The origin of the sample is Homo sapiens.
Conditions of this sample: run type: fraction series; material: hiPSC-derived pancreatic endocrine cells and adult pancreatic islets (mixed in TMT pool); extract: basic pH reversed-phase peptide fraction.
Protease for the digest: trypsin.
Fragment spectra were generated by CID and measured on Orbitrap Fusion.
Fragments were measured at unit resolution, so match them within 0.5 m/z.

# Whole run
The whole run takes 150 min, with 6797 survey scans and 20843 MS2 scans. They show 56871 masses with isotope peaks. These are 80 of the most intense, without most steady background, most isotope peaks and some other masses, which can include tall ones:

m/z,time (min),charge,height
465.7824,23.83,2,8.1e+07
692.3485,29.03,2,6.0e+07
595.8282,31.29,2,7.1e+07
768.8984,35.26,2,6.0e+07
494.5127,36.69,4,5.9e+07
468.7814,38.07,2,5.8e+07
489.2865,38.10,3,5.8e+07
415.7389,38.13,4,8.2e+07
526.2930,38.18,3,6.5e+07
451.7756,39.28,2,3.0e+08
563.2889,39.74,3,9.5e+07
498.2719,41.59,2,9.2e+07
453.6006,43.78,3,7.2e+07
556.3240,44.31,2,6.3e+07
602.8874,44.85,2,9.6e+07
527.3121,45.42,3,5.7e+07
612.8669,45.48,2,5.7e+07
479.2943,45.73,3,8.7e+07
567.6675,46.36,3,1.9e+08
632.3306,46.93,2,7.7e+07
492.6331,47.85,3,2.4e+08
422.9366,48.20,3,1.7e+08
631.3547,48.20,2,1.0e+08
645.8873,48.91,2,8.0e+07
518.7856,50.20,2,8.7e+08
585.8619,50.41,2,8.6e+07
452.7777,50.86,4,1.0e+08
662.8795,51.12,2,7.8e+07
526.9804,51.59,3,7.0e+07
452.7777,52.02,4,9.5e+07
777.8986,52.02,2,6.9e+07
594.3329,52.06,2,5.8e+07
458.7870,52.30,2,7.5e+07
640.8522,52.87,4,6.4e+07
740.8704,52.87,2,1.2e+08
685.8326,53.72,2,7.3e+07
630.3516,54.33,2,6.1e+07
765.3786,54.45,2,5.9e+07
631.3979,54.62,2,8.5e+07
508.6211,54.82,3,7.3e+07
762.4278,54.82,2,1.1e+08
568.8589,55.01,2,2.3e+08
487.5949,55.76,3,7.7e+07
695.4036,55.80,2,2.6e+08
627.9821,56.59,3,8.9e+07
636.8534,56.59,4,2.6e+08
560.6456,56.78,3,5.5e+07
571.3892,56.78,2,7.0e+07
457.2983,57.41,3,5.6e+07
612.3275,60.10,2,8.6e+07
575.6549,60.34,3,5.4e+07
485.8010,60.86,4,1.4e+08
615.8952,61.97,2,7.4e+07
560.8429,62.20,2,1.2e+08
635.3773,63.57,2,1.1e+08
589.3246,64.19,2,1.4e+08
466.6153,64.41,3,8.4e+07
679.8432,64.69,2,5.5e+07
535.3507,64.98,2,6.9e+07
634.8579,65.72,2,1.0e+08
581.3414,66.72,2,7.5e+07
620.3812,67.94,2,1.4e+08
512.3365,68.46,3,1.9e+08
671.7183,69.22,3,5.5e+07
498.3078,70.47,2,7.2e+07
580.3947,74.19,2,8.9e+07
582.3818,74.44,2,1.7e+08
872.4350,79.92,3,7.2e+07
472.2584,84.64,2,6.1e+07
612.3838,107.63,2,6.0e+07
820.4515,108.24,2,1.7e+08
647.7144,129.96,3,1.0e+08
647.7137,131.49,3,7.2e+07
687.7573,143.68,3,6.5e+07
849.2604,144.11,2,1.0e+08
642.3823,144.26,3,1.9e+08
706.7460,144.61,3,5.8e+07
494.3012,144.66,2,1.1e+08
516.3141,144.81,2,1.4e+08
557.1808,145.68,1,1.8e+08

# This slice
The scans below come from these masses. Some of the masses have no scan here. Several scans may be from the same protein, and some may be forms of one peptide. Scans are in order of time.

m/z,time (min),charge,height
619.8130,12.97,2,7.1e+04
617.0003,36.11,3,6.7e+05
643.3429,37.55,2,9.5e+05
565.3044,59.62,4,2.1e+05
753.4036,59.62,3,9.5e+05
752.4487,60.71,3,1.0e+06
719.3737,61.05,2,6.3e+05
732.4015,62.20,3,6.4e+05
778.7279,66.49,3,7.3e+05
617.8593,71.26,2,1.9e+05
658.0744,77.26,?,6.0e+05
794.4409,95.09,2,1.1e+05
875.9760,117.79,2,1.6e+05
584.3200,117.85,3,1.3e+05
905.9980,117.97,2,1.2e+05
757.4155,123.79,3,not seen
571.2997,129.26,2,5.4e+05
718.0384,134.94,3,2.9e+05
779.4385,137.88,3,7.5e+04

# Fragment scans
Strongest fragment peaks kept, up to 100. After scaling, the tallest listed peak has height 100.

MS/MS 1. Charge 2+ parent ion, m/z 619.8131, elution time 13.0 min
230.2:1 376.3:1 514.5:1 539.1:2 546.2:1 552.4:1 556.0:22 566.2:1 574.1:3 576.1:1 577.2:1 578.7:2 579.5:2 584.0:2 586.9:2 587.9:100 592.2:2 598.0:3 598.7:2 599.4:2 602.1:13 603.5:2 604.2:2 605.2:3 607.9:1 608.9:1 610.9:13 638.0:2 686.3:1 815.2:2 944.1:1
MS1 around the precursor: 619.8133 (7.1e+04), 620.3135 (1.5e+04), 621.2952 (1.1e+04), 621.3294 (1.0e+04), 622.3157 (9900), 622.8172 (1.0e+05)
Assignment: (+229.16)-LM(+15.99)NQM(+15.99)NAR
Match confidence: 60%
Competing matches: another sequence or form, 40%
From: Hydroxysteroid dehydrogenase-like protein 2 (HSDL2, Q6YN16), if the peptide is right
Peak labels: prec-H2O++ = 610.9

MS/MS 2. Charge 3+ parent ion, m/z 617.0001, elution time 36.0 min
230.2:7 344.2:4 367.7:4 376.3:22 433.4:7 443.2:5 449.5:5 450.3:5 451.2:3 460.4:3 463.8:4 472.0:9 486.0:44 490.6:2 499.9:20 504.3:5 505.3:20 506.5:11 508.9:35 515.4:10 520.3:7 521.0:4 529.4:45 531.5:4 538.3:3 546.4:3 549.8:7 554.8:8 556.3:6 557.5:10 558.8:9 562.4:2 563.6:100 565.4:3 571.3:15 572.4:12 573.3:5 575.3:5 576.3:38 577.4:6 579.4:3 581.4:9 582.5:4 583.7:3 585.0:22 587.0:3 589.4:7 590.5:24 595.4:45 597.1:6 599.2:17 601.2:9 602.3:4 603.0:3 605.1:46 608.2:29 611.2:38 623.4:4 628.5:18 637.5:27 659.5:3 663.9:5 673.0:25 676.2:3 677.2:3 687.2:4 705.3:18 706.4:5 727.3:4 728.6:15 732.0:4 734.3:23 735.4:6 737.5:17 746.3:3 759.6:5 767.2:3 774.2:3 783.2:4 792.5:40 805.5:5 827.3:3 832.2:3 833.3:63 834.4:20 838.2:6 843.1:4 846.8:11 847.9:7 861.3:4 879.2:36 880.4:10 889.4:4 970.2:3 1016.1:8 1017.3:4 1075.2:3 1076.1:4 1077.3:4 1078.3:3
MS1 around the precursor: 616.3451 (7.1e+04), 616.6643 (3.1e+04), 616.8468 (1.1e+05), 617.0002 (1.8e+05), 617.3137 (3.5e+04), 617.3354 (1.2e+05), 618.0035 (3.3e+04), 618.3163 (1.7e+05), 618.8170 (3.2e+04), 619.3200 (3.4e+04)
Assignment: (+229.16)-NVQYVHSSEAEK(+229.16)
Match confidence: 99%
Competing matches: -
From: Extracellular matrix organizing protein FRAS1 (FRAS1, Q86XX4)
Peak labels: b1 = 344.2, y1 = 376.3, b2 = 443.2, b6++ = 486.0, y7-H2O++ = 499.9, y2 = 505.3, y7++ = 508.9, b7++ = 529.4, y8++ = 558.8, b3 = 571.3, y3 = 576.3, y3 M+1 = 577.4, prec-H2O+++ = 611.2, b9-H2O++ = 628.5, b9++ = 637.5, b10++ = 673.0, y4 = 705.3, y4 M+1 = 706.4, b11-H2O++ = 728.6, b4 = 734.3, b4 M+1 = 735.4, b11++ = 737.5, y5 = 792.5, b5 = 833.3, b5 M+1 = 834.4, y6 = 879.2, y6 M+1 = 880.4

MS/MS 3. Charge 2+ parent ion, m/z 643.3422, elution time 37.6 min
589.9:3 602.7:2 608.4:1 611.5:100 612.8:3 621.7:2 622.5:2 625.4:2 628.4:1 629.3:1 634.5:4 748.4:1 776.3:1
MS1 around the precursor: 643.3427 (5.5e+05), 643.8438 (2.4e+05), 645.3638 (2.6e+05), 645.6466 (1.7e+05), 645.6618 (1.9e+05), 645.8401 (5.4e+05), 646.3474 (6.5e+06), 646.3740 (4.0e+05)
Assignment: (+229.16)-FAQTVM(+15.99)TSR
Match confidence: 60%
Competing matches: another sequence or form, 40%
From: Interleukin-1 receptor-associated kinase 4 (IRAK4, Q9NWZ3), if the peptide is right
Peak labels: prec-H2O++ = 634.5

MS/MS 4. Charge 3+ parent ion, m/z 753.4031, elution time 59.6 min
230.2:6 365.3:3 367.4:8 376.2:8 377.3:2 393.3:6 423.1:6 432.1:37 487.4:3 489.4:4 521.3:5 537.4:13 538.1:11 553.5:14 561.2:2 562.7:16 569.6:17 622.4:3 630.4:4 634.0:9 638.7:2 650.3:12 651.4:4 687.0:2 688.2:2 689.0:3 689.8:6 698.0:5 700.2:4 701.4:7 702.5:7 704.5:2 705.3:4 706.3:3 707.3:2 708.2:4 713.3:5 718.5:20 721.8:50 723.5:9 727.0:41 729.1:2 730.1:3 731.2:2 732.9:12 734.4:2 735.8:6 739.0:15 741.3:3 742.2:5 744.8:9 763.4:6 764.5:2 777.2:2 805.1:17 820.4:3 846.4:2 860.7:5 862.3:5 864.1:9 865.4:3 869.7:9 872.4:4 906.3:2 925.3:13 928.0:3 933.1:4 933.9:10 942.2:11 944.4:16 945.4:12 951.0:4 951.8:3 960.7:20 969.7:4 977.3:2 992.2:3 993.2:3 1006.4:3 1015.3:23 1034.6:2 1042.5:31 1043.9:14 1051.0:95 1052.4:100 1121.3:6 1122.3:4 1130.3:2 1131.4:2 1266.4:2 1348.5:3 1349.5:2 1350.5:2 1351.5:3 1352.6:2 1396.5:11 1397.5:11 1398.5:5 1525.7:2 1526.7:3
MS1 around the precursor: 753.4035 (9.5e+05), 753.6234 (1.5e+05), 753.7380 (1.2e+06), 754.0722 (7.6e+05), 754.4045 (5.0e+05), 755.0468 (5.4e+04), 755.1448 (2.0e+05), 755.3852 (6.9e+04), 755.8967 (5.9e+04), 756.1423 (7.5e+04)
Assignment: (+229.16)-YQELTQEC(+57.02)DEK(+229.16)K(+229.16)
Match confidence: 99%
Competing matches: -
From: Intraflagellar transport protein 81 homolog (IFT81, Q8WYA0)
Peak labels: a1 = 365.3, y1 = 376.2, y1 M+1 = 377.3, b1 = 393.3, y3++ = 432.1, b2 = 521.3, y9+++ = 537.4, y5++ = 569.6, a3 = 622.4, y6++ = 634.0, b3 = 650.3, b3 M+1 = 651.4, y7++ = 698.0, y9++ = 805.1, b5-H2O = 846.4, y10++ = 869.7, y11++ = 933.9, b11++ = 942.2, y4-NH3 = 960.7, b9 = 1396.5, b9 M+1 = 1397.5, b10 = 1525.7

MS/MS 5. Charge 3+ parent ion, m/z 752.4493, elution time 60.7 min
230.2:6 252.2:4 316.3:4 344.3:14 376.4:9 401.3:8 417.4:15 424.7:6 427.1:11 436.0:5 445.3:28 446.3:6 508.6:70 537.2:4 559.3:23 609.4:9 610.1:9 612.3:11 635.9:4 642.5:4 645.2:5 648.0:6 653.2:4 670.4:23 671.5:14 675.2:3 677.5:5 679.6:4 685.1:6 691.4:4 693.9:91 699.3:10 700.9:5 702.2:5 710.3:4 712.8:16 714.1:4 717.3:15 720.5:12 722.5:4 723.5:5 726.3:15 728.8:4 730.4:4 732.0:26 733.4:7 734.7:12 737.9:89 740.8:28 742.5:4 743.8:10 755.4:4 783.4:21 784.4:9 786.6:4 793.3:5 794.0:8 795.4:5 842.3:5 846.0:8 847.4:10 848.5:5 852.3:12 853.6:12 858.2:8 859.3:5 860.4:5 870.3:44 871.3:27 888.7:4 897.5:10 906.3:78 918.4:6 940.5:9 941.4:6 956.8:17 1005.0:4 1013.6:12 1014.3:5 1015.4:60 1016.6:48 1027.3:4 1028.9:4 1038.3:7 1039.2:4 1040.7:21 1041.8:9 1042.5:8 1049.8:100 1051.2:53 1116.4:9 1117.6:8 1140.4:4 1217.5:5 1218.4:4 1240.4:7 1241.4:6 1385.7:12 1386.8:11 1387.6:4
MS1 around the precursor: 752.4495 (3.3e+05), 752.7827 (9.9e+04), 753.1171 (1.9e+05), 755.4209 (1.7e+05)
Assignment: (+229.16)-NTPQLSPATTPANK(+229.16)K(+229.16)
Match confidence: 99%
Competing matches: -
From: GTPase-activating protein and VPS9 domain-containing protein 1 (GAPVD1, Q14C86)
Peak labels: b1 = 344.3, y1 = 376.4, b2-H2O = 427.1, b2 = 445.3, b2 M+1 = 446.3, y5++ = 508.6, y7++ = 609.4, b4-NH3 = 653.2, b4 = 670.4, y9++ = 693.9, y2 = 733.4, b5 = 783.4, b5 M+1 = 784.4, y3 = 847.4, y3 M+1 = 848.5, b6-H2O = 852.3, b6 = 870.3, b6 M+1 = 871.3, y13++ = 906.3, y4 = 918.4, b14++ = 940.5, y14++ = 956.8, y5 = 1015.4, y6 = 1116.4, y9 = 1385.7, y9 M+1 = 1386.8

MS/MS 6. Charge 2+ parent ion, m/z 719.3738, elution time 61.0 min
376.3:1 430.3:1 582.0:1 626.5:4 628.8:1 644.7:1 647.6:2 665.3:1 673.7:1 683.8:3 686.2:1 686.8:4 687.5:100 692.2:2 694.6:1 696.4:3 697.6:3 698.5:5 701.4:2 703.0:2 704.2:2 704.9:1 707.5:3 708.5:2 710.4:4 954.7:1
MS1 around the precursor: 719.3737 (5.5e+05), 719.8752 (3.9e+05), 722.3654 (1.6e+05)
Assignment: (+229.16)-AELTM(+15.99)AALC(+57.02)GR
Match confidence: 90%
Competing matches: -
From: Protein MON2 homolog (MON2, Q7Z3U7)
Peak labels: b4-H2O = 626.5, y6 = 647.6, prec-H2O++ = 710.4

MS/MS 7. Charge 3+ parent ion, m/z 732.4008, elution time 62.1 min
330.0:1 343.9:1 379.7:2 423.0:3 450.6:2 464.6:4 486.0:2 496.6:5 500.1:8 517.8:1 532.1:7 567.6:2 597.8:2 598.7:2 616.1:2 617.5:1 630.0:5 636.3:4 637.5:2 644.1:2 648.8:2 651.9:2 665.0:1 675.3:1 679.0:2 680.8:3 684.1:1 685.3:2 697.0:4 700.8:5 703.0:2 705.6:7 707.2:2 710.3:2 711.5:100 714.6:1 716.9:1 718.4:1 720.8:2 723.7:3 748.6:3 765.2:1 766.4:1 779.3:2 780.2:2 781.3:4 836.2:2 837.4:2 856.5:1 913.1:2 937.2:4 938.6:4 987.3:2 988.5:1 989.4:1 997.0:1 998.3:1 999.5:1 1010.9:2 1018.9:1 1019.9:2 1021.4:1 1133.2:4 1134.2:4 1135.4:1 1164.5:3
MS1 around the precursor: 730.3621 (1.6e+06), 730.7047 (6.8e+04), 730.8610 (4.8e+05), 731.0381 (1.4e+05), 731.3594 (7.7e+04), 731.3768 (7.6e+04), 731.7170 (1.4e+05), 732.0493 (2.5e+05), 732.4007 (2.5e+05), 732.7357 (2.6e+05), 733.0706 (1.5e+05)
Assignment: (+229.16)-K(+229.16)VASM(+15.99)APVTAEGFQER
Match confidence: 99%
Competing matches: -
From: Cytoplasmic 60S subunit biogenesis factor ZNF622 (ZNF622, Q969S3)
Peak labels: b8++ = 630.0, y5 = 636.3, y5 M+1 = 637.5, y13-NH3++ = 711.5, y8 = 937.2, y10 = 1133.2

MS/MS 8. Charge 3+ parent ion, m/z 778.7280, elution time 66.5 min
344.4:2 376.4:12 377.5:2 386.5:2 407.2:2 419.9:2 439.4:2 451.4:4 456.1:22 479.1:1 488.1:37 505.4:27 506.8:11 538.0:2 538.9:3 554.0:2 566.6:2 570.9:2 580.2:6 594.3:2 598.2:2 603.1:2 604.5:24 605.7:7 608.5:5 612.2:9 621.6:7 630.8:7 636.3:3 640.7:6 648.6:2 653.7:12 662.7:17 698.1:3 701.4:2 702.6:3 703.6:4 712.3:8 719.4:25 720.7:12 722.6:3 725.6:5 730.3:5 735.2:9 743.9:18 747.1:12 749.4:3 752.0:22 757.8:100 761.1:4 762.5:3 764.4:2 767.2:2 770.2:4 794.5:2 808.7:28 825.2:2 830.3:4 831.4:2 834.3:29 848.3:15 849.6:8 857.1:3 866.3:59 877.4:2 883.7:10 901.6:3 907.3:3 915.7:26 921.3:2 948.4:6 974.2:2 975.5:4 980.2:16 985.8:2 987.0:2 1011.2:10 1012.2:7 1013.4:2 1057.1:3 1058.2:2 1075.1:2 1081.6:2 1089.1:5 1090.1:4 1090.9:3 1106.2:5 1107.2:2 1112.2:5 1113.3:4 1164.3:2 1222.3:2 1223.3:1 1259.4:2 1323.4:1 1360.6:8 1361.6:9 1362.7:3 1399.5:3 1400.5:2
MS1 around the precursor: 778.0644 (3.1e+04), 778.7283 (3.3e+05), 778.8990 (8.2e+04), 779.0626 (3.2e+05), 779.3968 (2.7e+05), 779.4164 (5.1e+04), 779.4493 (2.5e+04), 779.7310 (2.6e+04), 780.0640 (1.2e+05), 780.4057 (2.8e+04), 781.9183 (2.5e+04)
Assignment: (+229.16)-RPM(+15.99)ATGDTFTYEDVEK(+229.16)
Match confidence: 99%
Competing matches: -
From: Extracellular matrix organizing protein FRAS1 (FRAS1, Q86XX4)
Peak labels: y1 = 376.4, y1 M+1 = 377.5, b1 = 386.5, b7++ = 488.1, y2 = 505.4, y3 = 604.5, b9++ or b3-H2O = 612.2, b10++ = 662.7, y4 = 719.4, b11-H2O++ or b11-NH3++ = 735.2, b11++ = 743.9, y11-H2O++ = 757.8, y11++ = 767.2, b12++ or y12-H2O++ = 808.7, y5 = 848.3, b13++ = 866.3, b14++ = 915.7, b15++ = 980.2, y9 = 1360.6

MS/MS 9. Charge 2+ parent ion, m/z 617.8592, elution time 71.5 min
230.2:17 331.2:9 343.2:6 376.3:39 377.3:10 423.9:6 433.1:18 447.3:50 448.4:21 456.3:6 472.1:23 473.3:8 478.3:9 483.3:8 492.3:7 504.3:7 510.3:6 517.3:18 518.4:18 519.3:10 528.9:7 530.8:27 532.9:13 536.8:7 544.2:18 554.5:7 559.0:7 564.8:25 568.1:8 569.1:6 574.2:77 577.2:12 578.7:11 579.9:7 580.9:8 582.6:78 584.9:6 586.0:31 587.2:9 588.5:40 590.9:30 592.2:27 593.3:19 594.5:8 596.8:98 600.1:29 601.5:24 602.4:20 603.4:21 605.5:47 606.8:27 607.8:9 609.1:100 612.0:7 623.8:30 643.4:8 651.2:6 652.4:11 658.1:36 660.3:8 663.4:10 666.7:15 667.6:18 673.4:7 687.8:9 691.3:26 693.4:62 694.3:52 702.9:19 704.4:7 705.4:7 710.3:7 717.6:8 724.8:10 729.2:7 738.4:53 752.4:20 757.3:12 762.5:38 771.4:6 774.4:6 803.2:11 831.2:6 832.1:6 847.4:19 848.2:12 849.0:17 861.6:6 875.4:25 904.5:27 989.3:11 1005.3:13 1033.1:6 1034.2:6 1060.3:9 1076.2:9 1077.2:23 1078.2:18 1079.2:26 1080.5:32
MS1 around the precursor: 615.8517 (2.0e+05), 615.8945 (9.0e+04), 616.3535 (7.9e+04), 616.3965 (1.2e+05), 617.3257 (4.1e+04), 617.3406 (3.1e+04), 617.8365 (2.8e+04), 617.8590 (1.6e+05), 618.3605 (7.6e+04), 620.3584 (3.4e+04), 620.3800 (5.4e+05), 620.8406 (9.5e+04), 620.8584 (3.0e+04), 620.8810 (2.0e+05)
Assignment: (+229.16)-TFNVALNAR
Match confidence: 99%
Competing matches: -
From: Latent-transforming growth factor beta-binding protein 1 (LTBP1, Q14766)
Peak labels: b1 = 331.2, y3-NH3 = 343.2, y4-NH3 = 456.3, b2 = 478.3, y5 = 544.2, b3-H2O = 574.2, b3 = 592.2, prec-H2O++ = 609.1, y6 = 643.4, b4-H2O = 673.4, b4 = 691.3, y7 = 757.3, b5 = 762.5, b6 = 875.4, y8 = 904.5

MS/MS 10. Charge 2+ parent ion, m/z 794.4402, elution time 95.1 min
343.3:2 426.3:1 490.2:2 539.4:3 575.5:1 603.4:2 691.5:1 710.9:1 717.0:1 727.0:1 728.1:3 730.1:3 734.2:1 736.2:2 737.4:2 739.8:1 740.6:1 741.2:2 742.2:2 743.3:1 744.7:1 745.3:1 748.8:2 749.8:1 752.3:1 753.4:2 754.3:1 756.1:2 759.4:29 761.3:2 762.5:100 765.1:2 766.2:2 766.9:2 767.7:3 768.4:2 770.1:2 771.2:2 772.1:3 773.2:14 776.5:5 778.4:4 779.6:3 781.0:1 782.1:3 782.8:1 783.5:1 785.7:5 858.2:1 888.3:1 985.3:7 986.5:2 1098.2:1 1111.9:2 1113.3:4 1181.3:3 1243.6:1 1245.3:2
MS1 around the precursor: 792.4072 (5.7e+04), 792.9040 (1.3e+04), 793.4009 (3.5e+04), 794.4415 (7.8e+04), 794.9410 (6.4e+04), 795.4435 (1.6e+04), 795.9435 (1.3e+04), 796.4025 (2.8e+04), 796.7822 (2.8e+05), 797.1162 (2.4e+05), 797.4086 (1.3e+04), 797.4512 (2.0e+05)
Assignment: (+229.16)-IM(+15.99)IPSAQQEIGR
Match confidence: 90%
Competing matches: -
From: Ankyrin repeat domain-containing protein 50 (ANKRD50, Q9ULJ7)
Peak labels: b2 = 490.2, b3 = 603.4, y6 = 730.1, a5 = 759.4, y9 = 985.3

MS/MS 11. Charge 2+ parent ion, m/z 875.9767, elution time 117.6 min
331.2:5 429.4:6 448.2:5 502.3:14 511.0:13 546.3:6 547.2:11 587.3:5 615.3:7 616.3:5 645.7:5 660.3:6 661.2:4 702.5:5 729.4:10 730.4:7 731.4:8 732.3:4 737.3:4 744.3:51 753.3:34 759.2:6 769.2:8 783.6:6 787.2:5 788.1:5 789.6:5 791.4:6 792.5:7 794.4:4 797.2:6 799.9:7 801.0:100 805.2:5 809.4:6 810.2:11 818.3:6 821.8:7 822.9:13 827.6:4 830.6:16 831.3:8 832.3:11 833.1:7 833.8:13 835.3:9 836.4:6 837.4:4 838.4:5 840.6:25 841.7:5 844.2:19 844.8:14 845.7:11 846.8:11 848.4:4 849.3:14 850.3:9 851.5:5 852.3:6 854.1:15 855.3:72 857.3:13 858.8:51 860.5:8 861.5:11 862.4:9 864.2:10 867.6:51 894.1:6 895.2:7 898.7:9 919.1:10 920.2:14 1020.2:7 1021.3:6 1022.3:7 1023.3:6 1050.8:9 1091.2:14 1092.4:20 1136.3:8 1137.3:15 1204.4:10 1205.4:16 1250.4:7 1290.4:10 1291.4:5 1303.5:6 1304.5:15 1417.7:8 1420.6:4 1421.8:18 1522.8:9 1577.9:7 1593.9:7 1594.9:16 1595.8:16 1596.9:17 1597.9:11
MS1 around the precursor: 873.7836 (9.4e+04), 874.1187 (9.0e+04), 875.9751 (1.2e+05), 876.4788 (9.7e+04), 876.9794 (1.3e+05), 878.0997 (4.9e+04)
Assignment: (+229.16)-TGNLNQYAIVLC(+57.02)R
Match confidence: 90%
Competing matches: -
From: Extracellular matrix organizing protein FRAS1 (FRAS1, Q86XX4)
Peak labels: b1 = 331.2, y3 = 448.2, b3 = 502.3, y4 = 547.2, a4 = 587.3, b4 = 615.3, y5 = 660.3, b5 = 729.4, y6 = 731.4, y6 M+1 = 732.3, b6 = 857.3, y12 = 1420.6

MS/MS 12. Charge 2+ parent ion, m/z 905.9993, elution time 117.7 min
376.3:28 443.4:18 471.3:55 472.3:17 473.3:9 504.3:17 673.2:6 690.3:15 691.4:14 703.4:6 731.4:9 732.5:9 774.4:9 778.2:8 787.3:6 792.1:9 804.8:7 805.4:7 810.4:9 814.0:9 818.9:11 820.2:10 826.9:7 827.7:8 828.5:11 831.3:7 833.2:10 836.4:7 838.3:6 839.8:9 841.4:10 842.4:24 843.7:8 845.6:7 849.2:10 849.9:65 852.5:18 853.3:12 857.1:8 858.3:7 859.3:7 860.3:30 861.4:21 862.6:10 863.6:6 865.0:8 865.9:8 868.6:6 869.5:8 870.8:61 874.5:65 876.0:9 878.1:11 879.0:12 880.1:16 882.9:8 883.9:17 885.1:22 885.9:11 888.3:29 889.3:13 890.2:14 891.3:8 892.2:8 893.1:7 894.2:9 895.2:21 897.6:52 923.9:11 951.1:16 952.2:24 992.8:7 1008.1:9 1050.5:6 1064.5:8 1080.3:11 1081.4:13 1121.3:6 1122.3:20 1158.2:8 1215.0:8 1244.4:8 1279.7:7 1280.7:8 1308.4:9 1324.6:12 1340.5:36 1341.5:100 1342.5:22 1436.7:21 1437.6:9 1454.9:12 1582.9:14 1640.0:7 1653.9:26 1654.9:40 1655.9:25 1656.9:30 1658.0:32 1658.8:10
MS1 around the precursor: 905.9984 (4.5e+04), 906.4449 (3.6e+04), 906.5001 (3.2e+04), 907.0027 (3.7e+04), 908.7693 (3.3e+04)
Assignment: (+42.01)-AK(+229.16)PYEFNWQK(+229.16)
Match confidence: 99%
Competing matches: -
From: 1-phosphatidylinositol 4,5-bisphosphate phosphodiesterase beta-4 (PLCB4, Q15147)
Peak labels: y1 = 376.3, a2 = 443.4, b2 = 471.3, b2 M+1 = 472.3, y2 = 504.3, y3-NH3 = 673.2, y3 = 690.3, a4 = 703.4, b4 = 731.4, y4-NH3 = 787.3, b5-H2O = 842.4, y9++ = 849.9, b5 = 860.3, b5 M+1 = 861.4, y6 = 1080.3, a8 = 1279.7, y8 = 1340.5

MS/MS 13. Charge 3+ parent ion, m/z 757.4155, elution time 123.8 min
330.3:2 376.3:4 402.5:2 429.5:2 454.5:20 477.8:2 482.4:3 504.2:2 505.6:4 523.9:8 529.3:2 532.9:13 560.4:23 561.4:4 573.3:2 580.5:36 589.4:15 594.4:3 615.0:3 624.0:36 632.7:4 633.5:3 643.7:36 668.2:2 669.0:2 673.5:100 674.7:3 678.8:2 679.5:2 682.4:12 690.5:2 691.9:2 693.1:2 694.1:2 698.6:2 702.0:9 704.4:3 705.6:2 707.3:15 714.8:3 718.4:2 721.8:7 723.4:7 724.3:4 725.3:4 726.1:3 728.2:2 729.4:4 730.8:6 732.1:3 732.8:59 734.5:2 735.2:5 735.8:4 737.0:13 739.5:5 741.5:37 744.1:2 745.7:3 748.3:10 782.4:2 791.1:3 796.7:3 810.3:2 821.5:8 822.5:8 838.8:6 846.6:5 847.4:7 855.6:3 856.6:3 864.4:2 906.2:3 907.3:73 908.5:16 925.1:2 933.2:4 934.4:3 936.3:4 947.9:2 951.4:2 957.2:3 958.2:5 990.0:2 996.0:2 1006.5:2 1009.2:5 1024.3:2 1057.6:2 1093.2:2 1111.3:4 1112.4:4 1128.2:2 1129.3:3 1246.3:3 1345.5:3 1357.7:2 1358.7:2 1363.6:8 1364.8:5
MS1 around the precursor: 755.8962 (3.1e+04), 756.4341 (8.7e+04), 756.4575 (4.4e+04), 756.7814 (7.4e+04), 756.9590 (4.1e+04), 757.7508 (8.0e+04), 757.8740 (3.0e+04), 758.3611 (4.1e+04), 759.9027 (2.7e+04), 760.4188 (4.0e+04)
Assignment: (+229.16)-TTIAAM(+15.99)ETISVPSYPSK(+229.16)
Match confidence: 99%
Competing matches: -
From: Apoptosis-stimulating of p53 protein 2 (TP53BP2, Q13625)
Peak labels: y1 = 376.3, y6++ = 454.5, b8++ = 532.9, y3 = 560.4, y3 M+1 = 561.4, b9-H2O++ = 580.5, b9++ = 589.4, b10-H2O++ = 624.0, b11-H2O++ = 673.5, b11++ = 682.4, y4 = 723.4, y4 M+1 = 724.3, y6 = 907.3, y6 M+1 = 908.5, y7 = 1006.5, b11 = 1363.6, b11 M+1 = 1364.8

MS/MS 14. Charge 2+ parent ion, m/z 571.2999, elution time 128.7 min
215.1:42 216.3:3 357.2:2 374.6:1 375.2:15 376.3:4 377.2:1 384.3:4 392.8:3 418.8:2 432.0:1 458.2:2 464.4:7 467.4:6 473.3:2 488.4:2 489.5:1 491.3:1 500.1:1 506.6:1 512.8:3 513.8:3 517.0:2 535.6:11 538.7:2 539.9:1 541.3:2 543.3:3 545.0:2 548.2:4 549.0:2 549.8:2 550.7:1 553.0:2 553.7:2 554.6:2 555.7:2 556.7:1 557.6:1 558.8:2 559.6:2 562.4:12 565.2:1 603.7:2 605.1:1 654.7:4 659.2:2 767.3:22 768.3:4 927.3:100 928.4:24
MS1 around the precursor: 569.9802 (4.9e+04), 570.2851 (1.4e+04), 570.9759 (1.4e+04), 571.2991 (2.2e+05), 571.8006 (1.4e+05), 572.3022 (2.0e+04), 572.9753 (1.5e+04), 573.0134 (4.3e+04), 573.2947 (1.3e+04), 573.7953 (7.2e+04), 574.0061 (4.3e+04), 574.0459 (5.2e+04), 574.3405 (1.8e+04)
Assignment: (+229.16)-NFYLC(+57.02)PV
Match confidence: 95%
Competing matches: -
From: Double-stranded RNA-specific adenosine deaminase (ADAR, P55265)
Peak labels: y2 = 215.1, y3 = 375.2, y3 M+1 = 376.3, y4 = 488.4, prec-H2O++ = 562.4, b4 = 767.3, b4 M+1 = 768.3, b5 = 927.3, b5 M+1 = 928.4

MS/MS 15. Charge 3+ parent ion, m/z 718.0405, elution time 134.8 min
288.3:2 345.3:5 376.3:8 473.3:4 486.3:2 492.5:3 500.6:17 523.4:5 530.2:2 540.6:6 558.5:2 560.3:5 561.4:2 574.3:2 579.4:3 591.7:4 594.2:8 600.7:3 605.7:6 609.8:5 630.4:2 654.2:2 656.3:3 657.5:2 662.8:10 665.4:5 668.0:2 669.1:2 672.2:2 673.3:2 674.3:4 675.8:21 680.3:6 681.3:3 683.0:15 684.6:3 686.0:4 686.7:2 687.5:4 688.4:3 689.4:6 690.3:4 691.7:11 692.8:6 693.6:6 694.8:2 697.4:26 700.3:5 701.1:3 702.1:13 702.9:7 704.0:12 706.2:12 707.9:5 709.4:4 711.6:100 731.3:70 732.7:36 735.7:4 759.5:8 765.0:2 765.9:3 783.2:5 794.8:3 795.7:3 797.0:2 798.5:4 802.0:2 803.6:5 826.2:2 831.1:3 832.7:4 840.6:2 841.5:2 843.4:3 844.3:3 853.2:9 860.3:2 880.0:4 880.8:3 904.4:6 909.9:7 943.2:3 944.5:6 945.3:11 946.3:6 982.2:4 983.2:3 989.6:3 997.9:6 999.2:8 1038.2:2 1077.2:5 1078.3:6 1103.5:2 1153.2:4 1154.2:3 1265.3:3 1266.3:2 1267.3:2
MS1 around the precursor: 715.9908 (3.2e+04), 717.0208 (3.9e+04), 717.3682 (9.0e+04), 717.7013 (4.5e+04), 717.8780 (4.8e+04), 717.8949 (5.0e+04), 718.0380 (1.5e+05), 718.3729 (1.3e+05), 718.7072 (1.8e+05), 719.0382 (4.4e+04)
Assignment: (+229.16)-DFSTYRPLPDPSVWSR
Match confidence: 99%
Competing matches: -
From: Myogenesis-regulating glycosidase (MYORG, Q6NSJ0)
Peak labels: b1 = 345.3, b6++ = 500.6, b3 = 579.4, b4 = 680.3, b10++ = 711.6, y6 = 731.3, b5 = 843.4, b13++ = 853.2

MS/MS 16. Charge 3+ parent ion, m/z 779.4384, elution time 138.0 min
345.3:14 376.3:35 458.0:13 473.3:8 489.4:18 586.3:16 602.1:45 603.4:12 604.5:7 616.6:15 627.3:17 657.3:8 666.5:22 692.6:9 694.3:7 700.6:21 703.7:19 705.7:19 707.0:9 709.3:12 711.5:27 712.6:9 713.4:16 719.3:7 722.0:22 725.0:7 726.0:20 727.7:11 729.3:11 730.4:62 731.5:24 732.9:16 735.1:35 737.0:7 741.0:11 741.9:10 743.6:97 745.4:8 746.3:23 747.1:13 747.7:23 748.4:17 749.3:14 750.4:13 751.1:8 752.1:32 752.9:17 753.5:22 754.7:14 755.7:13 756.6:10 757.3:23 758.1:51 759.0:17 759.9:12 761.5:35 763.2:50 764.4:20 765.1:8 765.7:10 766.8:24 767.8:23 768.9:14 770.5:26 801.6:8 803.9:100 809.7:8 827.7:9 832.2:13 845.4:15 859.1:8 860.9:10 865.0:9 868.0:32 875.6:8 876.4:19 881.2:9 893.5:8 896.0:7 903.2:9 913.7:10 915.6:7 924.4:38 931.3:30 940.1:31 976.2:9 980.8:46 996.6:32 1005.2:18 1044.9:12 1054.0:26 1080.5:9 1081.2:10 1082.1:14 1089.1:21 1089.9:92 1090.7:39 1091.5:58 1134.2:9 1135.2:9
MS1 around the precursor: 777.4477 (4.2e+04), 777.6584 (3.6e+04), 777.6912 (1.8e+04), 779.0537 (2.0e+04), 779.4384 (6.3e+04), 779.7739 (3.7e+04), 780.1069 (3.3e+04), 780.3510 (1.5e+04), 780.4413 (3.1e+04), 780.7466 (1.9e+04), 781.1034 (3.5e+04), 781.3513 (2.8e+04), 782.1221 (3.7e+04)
Assignment: (+229.16)-DISAMEEEK(+229.16)DQLIK(+229.16)
Match confidence: 99%
Competing matches: -
From: Intraflagellar transport protein 81 homolog (IFT81, Q8WYA0)
Peak labels: b1 = 345.3, y1 = 376.3, y2 = 489.4, y6++ or y3 = 602.1, y7++ = 666.5, a5 = 719.3, y4 = 730.4, y4 M+1 = 731.5, b9++ = 746.3, b10++ = 803.9, y5 = 845.4, b11-H2O++ = 859.1, y10++ = 860.9, b11++ = 868.0, b6 = 876.4, b12-H2O++ = 915.6, b12++ = 924.4, y12++ = 940.1, b13++ = 980.8, y13++ = 996.6

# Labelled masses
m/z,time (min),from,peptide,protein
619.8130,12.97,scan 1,(+229.16)-LM(+15.99)NQM(+15.99)NAR (uncertain),"HSDL2, if the peptide is right"
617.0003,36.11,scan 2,(+229.16)-NVQYVHSSEAEK(+229.16),FRAS1
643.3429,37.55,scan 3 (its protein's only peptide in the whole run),(+229.16)-FAQTVM(+15.99)TSR (uncertain),"IRAK4, if the peptide is right (rests on one peptide)"
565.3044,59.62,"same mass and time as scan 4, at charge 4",(+229.16)-YQELTQEC(+57.02)DEK(+229.16)K(+229.16),IFT81
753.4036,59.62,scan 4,(+229.16)-YQELTQEC(+57.02)DEK(+229.16)K(+229.16),IFT81
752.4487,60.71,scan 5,(+229.16)-NTPQLSPATTPANK(+229.16)K(+229.16),GAPVD1
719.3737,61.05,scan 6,(+229.16)-AELTM(+15.99)AALC(+57.02)GR,MON2
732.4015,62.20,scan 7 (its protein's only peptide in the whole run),(+229.16)-K(+229.16)VASM(+15.99)APVTAEGFQER,ZNF622 (rests on one peptide)
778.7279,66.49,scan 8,(+229.16)-RPM(+15.99)ATGDTFTYEDVEK(+229.16),FRAS1
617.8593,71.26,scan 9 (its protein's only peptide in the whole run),(+229.16)-TFNVALNAR,LTBP1 (rests on one peptide)
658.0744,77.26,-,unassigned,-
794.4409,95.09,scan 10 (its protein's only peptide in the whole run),(+229.16)-IM(+15.99)IPSAQQEIGR,ANKRD50 (rests on one peptide)
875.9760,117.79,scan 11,(+229.16)-TGNLNQYAIVLC(+57.02)R,FRAS1
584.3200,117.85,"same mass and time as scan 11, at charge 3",(+229.16)-TGNLNQYAIVLC(+57.02)R,FRAS1
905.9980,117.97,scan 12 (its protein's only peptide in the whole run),(+42.01)-AK(+229.16)PYEFNWQK(+229.16),PLCB4 (rests on one peptide)
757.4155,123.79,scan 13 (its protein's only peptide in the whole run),(+229.16)-TTIAAM(+15.99)ETISVPSYPSK(+229.16),TP53BP2 (rests on one peptide)
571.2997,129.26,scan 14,(+229.16)-NFYLC(+57.02)PV,ADAR
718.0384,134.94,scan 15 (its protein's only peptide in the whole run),(+229.16)-DFSTYRPLPDPSVWSR,MYORG (rests on one peptide)
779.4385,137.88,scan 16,(+229.16)-DISAMEEEK(+229.16)DQLIK(+229.16),IFT81

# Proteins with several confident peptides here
- Scans 2, 8 and 11: 3 peptides of Extracellular matrix organizing protein FRAS1 (FRAS1, Q86XX4). These scans cover residues 1652-1667, 2270-2281 and 2578-2590 of its 4008 residues.
- Scans 4 and 16: 2 peptides of Intraflagellar transport protein 81 homolog (IFT81, Q8WYA0). These scans cover residues 174-187 and 518-529 of its 676 residues.